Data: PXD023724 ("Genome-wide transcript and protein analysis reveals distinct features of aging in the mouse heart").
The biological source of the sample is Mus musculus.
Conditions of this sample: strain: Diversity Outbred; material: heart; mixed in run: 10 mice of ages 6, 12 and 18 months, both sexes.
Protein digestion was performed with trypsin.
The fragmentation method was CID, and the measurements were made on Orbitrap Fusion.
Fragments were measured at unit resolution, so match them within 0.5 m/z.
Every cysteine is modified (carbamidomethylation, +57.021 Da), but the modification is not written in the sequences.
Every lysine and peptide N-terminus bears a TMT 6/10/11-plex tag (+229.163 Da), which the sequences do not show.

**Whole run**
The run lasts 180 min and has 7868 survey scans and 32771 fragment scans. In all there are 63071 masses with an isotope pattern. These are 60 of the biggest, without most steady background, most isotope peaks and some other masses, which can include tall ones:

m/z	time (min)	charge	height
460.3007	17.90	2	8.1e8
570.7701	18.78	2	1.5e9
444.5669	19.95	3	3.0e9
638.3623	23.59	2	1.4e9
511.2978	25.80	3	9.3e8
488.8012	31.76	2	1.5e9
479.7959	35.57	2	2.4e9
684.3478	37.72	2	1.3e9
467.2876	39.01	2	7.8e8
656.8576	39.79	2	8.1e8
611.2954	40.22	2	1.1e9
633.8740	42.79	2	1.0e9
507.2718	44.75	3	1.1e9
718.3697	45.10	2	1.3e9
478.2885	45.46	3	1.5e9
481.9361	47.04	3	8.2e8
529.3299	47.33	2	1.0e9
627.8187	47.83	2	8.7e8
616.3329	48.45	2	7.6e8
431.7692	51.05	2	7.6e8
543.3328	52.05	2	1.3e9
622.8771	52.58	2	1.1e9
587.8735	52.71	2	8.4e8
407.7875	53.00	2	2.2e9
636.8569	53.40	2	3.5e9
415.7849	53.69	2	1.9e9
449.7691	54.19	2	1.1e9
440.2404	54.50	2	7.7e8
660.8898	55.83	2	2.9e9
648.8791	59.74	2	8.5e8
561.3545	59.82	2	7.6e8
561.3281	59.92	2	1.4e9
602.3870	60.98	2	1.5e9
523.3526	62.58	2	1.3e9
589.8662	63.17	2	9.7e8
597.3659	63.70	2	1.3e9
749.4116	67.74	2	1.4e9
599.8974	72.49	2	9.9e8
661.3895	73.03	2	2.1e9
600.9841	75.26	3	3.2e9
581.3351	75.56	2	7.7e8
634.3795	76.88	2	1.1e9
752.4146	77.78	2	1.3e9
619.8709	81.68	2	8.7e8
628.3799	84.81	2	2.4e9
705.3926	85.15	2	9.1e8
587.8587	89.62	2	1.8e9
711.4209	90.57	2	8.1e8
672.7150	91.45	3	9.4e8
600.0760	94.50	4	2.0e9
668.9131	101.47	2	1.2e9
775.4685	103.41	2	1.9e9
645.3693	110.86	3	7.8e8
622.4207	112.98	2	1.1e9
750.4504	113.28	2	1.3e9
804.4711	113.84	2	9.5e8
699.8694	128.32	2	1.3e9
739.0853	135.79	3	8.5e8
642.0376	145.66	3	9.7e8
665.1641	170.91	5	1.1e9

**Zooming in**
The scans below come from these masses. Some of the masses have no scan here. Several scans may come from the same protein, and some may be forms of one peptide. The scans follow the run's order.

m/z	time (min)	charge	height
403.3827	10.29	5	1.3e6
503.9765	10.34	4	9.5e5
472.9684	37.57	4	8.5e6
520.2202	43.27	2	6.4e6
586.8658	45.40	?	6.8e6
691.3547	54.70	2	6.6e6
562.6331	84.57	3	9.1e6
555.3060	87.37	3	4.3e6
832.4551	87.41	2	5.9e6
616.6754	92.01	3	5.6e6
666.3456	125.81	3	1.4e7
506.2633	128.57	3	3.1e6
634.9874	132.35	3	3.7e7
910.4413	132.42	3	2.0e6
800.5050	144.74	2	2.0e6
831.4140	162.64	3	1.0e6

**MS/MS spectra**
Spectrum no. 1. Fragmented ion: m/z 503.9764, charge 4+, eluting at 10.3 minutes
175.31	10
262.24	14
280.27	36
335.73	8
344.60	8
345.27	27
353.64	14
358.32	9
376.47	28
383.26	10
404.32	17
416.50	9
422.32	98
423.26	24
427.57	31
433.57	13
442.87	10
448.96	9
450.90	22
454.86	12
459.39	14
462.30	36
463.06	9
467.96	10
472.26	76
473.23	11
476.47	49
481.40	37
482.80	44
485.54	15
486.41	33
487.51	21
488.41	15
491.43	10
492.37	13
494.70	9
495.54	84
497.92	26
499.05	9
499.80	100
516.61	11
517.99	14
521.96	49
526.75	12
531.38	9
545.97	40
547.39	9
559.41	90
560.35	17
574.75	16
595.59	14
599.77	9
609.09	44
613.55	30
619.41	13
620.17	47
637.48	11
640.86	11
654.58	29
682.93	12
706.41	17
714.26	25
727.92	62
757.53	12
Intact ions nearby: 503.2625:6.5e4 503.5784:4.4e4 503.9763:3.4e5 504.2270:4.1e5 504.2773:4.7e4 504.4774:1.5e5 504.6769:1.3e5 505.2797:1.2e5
Top hit: DRHWHEGCFHCSR (secure)
From: Four and a half LIM domains protein 2 (Fhl2, O70433)
Interpreted peaks: {"499.80": "precursor-H2O++++", "422.32": "y3", "559.41": "y4", "727.92": "b9++", "545.97": "b6++", "481.40": "b5++", "280.27": "y4++", "462.30": "y7++", "654.58": "b8++", "345.27": "b1", "423.26": "y3 isotope", "560.35": "y4 isotope", "706.41": "y5", "262.24": "y2", "595.59": "y9++", "526.75": "y8++", "175.31": "y1"}

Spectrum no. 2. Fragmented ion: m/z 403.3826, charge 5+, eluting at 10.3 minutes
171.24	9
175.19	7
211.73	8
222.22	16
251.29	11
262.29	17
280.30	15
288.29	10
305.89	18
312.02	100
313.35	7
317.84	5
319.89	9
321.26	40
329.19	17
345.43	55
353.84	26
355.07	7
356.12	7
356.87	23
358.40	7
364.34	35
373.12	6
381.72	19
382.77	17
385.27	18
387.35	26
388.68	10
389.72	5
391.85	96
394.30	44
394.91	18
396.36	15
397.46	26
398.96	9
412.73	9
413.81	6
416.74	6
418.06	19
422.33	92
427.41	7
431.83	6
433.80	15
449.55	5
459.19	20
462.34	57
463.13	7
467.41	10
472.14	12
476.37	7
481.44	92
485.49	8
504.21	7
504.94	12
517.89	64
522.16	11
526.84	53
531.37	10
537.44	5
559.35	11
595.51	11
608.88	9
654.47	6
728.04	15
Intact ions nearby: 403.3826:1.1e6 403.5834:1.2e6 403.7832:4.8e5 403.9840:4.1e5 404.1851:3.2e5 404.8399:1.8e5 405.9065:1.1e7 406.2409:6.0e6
Same neutral mass as scan 1, in a different charge state and at about the same time. The peaks in common include scan 1's y1, y2, y3, y4, y4++, y7++, y8++ and y9++.
Top hit: DRHWHEGCFHCSR (secure)
From: Four and a half LIM domains protein 2 (Fhl2, O70433)
Interpreted peaks: {"481.44": "b5++", "422.33": "y3", "462.34": "y7++", "345.43": "b1", "526.84": "y8++", "364.34": "b6+++", "353.84": "y5++", "262.29": "y2", "280.30": "y4++", "728.04": "b9++", "433.80": "y6++", "251.29": "b2++", "559.35": "y4", "595.51": "y9++", "319.89": "b3++", "211.73": "y3++", "175.19": "y1", "654.47": "b8++"}

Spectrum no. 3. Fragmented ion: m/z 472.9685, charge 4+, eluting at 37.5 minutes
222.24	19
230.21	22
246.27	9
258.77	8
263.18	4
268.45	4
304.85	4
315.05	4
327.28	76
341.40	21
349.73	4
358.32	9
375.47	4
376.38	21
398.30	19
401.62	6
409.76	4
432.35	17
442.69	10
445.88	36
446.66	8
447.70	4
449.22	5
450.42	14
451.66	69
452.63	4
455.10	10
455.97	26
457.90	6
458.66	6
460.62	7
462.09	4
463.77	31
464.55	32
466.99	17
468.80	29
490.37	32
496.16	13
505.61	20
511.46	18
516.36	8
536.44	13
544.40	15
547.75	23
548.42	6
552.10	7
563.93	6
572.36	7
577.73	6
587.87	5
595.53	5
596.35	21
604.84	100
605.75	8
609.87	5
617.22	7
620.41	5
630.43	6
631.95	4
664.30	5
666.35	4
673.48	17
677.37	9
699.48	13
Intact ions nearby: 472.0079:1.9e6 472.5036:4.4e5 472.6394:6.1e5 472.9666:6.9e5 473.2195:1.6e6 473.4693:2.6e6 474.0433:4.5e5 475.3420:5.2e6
Top hit: unassigned

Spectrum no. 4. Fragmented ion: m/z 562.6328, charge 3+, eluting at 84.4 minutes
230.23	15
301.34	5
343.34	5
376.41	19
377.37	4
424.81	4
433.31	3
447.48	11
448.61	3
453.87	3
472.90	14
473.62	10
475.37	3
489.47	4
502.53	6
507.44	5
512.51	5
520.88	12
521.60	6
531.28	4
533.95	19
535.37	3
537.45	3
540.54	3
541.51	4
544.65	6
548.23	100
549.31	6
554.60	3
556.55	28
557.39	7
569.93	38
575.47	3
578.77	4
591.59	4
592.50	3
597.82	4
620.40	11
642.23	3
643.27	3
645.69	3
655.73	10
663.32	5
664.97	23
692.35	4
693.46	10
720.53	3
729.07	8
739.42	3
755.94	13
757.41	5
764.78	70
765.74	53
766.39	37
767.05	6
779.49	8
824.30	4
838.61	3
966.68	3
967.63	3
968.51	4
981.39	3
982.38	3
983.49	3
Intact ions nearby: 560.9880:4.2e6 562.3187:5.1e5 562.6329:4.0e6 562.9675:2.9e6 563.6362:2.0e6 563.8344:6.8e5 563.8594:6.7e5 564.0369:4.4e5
Top hit: AAYFGVYDTAK and a sodium ion in place of a proton (+21.982 Da), position not fixed by the fragments (probable)
From: ADP/ATP translocase 1 (Slc25a4, P48962)
Interpreted peaks: {"548.23": "y3", "569.93": "b8++", "376.41": "y1", "620.40": "b9++", "447.48": "y2", "693.46": "y10++", "655.73": "b10++", "549.31": "y3 isotope", "301.34": "b1", "507.44": "a3", "424.81": "y5++", "377.37": "y1 isotope", "739.42": "b5", "535.37": "b3", "448.61": "y2 isotope", "838.61": "b6"}

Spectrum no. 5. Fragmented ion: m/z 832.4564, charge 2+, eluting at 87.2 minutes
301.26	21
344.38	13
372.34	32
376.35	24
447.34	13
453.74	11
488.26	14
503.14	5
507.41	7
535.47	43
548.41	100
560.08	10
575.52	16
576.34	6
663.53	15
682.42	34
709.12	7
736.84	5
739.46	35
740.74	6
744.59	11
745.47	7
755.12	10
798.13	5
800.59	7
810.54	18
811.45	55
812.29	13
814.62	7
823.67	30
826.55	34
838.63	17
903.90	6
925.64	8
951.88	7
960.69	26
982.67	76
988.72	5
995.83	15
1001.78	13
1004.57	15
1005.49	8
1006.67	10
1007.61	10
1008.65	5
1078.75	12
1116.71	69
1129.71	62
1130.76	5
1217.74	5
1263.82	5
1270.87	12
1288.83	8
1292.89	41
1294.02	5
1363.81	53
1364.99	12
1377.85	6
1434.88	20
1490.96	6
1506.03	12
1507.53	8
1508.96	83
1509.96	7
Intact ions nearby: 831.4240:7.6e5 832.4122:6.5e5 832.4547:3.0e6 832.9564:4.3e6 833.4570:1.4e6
Compared with scan 4, this peptide measures about 21.98 Da lighter. Shared peaks include scan 4's b1, b3, b5, b6, y1, y2 and y3.
Top hit: AAYFGVYDTAK (secure)
From: ADP/ATP translocase 1 (Slc25a4, P48962)
Interpreted peaks: {"548.41": "y3", "982.67": "y7", "1116.71": "b8", "1129.71": "y8", "1363.81": "y10", "535.47": "b3", "1292.89": "y9", "739.46": "b5", "682.42": "b4", "826.55": "y5", "372.34": "b2", "823.67": "precursor-H2O++", "376.35": "y1", "301.26": "b1", "810.54": "a6", "838.63": "b6", "663.53": "y4", "344.38": "a2", "447.34": "y2", "1270.87": "b10-H2O", "1364.99": "y10 isotope", "1288.83": "b10", "925.64": "y6", "507.41": "a3", "1217.74": "b9", "1130.76": "y8 isotope", "1294.02": "y9 isotope"}

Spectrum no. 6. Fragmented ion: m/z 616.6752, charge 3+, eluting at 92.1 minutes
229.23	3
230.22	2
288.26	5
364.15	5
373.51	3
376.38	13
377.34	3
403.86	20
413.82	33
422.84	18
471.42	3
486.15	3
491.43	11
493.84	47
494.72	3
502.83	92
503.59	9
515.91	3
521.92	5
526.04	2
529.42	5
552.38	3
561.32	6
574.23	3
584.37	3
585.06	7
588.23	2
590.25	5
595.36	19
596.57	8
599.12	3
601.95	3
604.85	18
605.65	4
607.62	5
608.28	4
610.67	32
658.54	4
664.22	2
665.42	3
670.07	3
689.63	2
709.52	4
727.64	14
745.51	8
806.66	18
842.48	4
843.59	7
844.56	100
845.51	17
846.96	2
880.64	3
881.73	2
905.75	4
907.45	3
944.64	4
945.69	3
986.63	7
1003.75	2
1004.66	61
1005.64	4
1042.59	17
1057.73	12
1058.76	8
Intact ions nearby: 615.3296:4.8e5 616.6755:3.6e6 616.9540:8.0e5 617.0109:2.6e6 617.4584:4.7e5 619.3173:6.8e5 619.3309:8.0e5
Top hit: SLVESVPTPSMN[+0.9840]K (secure)
From: Inorganic pyrophosphatase 2, mitochondrial (Ppa2, Q91VM9)
Interpreted peaks: {"844.56": "b6", "502.83": "y7++", "1004.66": "y7", "493.84": "y7-H2O++", "413.82": "b6-H2O++", "610.67": "precursor-H2O+++", "403.86": "y5++", "604.85": "b10-H2O++", "806.66": "y5", "422.84": "b6++", "845.51": "b6 isotope", "1042.59": "b8", "376.38": "y1", "491.43": "y2", "745.51": "b5", "986.63": "y7-H2O", "521.92": "b8++", "529.42": "b3", "658.54": "b4", "1005.64": "y7 isotope", "709.52": "y4", "471.42": "b7++", "552.38": "y8++", "377.34": "y1 isotope"}

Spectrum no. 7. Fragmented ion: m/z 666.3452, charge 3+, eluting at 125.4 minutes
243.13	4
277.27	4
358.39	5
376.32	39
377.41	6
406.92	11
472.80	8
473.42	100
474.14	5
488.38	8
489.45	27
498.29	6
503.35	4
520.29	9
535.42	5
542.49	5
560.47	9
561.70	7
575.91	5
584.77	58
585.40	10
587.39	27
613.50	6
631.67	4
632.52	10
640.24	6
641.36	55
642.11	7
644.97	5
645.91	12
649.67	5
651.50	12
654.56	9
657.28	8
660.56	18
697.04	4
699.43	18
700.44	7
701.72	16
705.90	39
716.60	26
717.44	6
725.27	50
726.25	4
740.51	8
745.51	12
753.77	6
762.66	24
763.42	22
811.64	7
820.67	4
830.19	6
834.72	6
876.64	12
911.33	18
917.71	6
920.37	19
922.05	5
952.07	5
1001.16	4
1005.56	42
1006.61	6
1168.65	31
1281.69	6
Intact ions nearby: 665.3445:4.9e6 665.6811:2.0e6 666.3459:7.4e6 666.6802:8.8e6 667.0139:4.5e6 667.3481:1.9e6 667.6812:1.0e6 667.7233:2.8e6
Top hit: GEDTLMEYLENPK (secure)
From: Cytochrome c, somatic (Cycs, P62897)
Interpreted peaks: {"473.42": "y2", "584.77": "b8++", "641.36": "b9++", "725.27": "y10-H2O++", "1005.56": "b7", "705.90": "b10++", "376.32": "y1", "1168.65": "b8", "587.39": "y3", "716.60": "y4", "699.43": "y4-NH3", "660.56": "precursor-H2O+++", "876.64": "b6", "745.51": "b5", "632.52": "b4 or b9-H2O++", "700.44": "y4-NH3 isotope", "717.44": "y4 isotope", "377.41": "y1 isotope", "1281.69": "b9", "1006.61": "b7 isotope", "358.39": "y1-H2O", "575.91": "b8-H2O++", "697.04": "b10-H2O++"}

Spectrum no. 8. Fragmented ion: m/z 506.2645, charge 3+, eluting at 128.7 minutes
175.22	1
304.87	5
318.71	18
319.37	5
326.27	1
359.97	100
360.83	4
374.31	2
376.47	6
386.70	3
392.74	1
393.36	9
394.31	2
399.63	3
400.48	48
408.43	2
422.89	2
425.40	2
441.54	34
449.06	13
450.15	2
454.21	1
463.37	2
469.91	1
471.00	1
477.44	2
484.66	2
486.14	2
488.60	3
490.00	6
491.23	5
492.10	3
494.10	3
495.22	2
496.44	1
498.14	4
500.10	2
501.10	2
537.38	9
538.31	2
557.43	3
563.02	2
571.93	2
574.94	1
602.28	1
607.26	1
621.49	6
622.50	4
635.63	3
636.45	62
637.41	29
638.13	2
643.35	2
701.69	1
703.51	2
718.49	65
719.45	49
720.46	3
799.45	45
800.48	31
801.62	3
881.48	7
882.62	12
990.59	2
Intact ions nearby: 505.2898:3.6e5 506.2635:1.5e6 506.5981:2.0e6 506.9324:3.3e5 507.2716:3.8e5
Top hit: CFVYPLDFAR (secure)
From: ADP/ATP translocase 1 (Slc25a4, P48962) (or a close relative)
Interpreted peaks: {"359.97": "y6++", "718.49": "y6", "636.45": "b3 or b8++", "400.48": "b4++", "799.45": "b4", "441.54": "y7++", "318.71": "b3++", "449.06": "b5++", "393.36": "y3", "537.38": "b2", "881.48": "y7", "621.49": "y5", "538.31": "b2 isotope", "394.31": "y3 isotope"}

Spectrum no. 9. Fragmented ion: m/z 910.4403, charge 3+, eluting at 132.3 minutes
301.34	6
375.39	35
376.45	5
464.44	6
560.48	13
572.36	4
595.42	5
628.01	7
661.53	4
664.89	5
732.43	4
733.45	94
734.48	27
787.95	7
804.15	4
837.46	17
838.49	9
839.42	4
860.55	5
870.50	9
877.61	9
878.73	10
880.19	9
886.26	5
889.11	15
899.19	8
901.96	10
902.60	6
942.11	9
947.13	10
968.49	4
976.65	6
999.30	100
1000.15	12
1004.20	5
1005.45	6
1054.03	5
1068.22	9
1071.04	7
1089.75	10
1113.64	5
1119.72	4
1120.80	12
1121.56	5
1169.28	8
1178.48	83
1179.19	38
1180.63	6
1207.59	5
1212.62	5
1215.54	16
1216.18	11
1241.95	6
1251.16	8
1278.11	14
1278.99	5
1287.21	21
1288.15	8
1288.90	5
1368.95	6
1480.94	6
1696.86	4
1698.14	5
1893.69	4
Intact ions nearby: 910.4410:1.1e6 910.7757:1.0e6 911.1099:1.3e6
Top hit: AYMQNPNAIILCIQDGSVDAER, carrying a sodium ion in place of a proton (+21.982 Da) at an undetermined site (uncertain)
From: Dynamin-like GTPase OPA1, mitochondrial (Opa1, P58281), if the peptide is right
Interpreted peaks: {"999.30": "b15++", "733.45": "y7", "1178.48": "b19++", "375.39": "y3", "734.48": "y7 isotope", "837.46": "b5", "1215.54": "y21++", "1278.11": "b21++", "560.48": "b8++", "1120.80": "b18++", "947.13": "y17++", "838.49": "b5 isotope", "870.50": "y8", "1068.22": "y19++", "1169.28": "b19-H2O++", "1071.04": "b17++", "301.34": "b1", "464.44": "b2", "376.45": "y3 isotope", "595.42": "b3", "1004.20": "y18++", "1119.72": "b8", "572.36": "y5-NH3"}

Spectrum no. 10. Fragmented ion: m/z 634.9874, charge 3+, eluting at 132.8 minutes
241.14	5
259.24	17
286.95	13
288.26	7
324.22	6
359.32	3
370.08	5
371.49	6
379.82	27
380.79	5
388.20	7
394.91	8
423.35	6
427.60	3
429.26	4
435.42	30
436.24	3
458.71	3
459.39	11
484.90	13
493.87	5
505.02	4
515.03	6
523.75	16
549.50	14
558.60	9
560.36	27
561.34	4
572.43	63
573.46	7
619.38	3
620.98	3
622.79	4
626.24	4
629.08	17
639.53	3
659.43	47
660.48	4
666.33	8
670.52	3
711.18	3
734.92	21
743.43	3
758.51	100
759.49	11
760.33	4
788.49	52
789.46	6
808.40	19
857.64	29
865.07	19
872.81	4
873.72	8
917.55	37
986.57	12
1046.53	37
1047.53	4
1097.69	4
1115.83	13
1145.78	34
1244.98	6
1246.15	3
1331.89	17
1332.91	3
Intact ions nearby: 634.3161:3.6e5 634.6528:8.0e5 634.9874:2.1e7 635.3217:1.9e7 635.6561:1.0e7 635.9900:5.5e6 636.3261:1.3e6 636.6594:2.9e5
Top hit: ESNVEEEVWHFLR (secure)
From: Inorganic pyrophosphatase 2, mitochondrial (Ppa2, Q91VM9)
Interpreted peaks: {"758.51": "y5", "572.43": "y4", "788.49": "b5", "659.43": "b4", "917.55": "b6", "1046.53": "b7", "1145.78": "b8", "435.42": "y3", "857.64": "y6", "379.82": "y5++", "560.36": "b3", "734.92": "b10++", "865.07": "b12++", "808.40": "b11++", "629.08": "precursor-H2O+++", "523.75": "b7++", "549.50": "y8-H2O++", "1115.83": "y8", "484.90": "y7-H2O++", "286.95": "y4++ or y6+++", "986.57": "y7", "759.49": "y5 isotope", "459.39": "b6++", "558.60": "y8++", "394.91": "b5++", "666.33": "b9++", "288.26": "y2", "789.46": "b5 isotope", "493.87": "y7++", "660.48": "b4 isotope", "1047.53": "b7 isotope", "1097.69": "y8-H2O", "561.34": "b3 isotope", "359.32": "b1", "436.24": "y3 isotope"}

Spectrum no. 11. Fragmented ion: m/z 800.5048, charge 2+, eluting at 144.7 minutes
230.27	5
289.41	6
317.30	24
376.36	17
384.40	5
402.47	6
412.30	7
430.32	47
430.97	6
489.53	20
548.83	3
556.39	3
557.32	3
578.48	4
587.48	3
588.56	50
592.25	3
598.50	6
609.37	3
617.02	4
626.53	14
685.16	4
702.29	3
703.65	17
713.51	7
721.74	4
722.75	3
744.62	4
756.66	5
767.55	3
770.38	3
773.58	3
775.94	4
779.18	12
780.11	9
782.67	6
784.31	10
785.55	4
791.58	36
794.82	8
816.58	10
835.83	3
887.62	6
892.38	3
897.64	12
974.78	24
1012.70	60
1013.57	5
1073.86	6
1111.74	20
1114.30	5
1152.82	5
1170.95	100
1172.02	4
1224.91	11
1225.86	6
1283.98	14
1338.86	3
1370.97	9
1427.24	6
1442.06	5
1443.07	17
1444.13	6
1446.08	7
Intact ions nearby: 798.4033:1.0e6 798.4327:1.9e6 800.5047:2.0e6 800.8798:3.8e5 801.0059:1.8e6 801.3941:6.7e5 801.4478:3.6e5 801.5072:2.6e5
Top hit: SLPVSALDVLK (secure)
From: 5-taurinomethyluridine-[tRNA] synthase subunit MTO1, mitochondrial (Mto1, Q923Z3)
Interpreted peaks: {"1170.95": "y9", "1012.70": "b8", "588.56": "y3", "430.32": "b2", "791.58": "precursor-H2O++", "974.78": "y7", "317.30": "b1", "1111.74": "b9", "489.53": "y2", "376.36": "y1", "703.65": "y4", "626.53": "b4", "1283.98": "y10", "897.64": "b7", "1224.91": "b10", "816.58": "y5", "784.31": "b6", "713.51": "b5", "412.30": "b2-H2O", "887.62": "y6", "598.50": "a4", "289.41": "a1", "1073.86": "y8", "1225.86": "b10 isotope", "402.47": "a2", "756.66": "a6", "1013.57": "b8 isotope", "1152.82": "y9-H2O", "1172.02": "y9 isotope"}

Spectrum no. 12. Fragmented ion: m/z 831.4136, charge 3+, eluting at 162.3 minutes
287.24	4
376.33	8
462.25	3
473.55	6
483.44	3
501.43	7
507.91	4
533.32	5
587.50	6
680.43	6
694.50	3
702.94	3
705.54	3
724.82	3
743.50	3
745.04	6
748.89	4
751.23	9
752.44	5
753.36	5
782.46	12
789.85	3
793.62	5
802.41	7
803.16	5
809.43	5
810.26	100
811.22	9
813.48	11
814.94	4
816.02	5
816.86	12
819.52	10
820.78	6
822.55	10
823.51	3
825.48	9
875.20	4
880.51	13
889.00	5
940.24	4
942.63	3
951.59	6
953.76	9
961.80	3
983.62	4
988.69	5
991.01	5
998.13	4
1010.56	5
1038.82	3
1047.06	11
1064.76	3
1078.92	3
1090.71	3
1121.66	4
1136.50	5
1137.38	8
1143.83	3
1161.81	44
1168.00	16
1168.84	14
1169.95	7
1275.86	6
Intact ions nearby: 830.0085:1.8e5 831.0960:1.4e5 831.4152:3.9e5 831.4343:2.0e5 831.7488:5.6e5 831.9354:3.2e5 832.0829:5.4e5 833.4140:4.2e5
Compared with scan 7, this peptide measures about 495.21 Da heavier. Recurring here: that scan's y1 and y3. Moved by the same mass, divided by the ion's charge: that scan's b9++ to 889.00 (b13++ here), b10++ to 953.76 (b14++ here).
Top hit: GITWGEDTLM[+15.9949]EYLENPK and a sodium ion in place of a proton (+21.982 Da), position not fixed by the fragments (probable)
From: Cytochrome c, somatic (Cycs, P62897)
Interpreted peaks: {"810.26": "y11++", "1047.06": "y15++", "825.48": "precursor-H2O+++", "751.23": "b11++", "953.76": "b14++", "376.33": "y1", "501.43": "b3", "587.50": "y3", "988.69": "b7", "889.00": "b13++", "1010.56": "b15++", "875.20": "y12++", "287.24": "b1", "483.44": "b3-H2O", "1143.83": "y7"}

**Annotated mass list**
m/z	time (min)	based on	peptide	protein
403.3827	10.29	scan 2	DRHWHEGCFHCSR	Fhl2
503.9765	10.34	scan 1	DRHWHEGCFHCSR	Fhl2
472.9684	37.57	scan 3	unknown	-
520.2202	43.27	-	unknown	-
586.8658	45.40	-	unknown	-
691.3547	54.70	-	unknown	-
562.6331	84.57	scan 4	AAYFGVYDTAK with a sodium ion in place of a proton (+21.982 Da); the site is not settled	Slc25a4
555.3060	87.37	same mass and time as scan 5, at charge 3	AAYFGVYDTAK	Slc25a4
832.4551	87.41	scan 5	AAYFGVYDTAK	Slc25a4
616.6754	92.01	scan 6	SLVESVPTPSMN[+0.9840]K	Ppa2
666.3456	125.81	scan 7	GEDTLMEYLENPK	Cycs
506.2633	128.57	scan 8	CFVYPLDFAR	Slc25a4 (or a close relative)
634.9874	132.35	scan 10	ESNVEEEVWHFLR	Ppa2
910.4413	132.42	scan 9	AYMQNPNAIILCIQDGSVDAER + a sodium ion in place of a proton (+21.982 Da) (site open) (only a guess)	Opa1, if the peptide is right
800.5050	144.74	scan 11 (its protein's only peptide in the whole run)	SLPVSALDVLK	Mto1 (rests on one peptide)
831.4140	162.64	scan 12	GITWGEDTLM[+15.9949]EYLENPK with a sodium ion in place of a proton (+21.982 Da) (unlocalised)	Cycs

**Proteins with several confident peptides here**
- Scans 4, 5 and 8: 2 peptides of ADP/ATP translocase 1 (Slc25a4, P48962). These scans cover residues 129-138 and 189-199 of its 298 residues. 1 of the peptides could also come from a close relative.
- Scans 6 and 10: 2 peptides of Inorganic pyrophosphatase 2, mitochondrial (Ppa2, Q91VM9). These scans cover residues 304-329 of its 330 residues.
- Scans 7 and 12: 2 peptides of Cytochrome c, somatic (Cycs, P62897). These scans cover residues 57-73 of its 105 residues.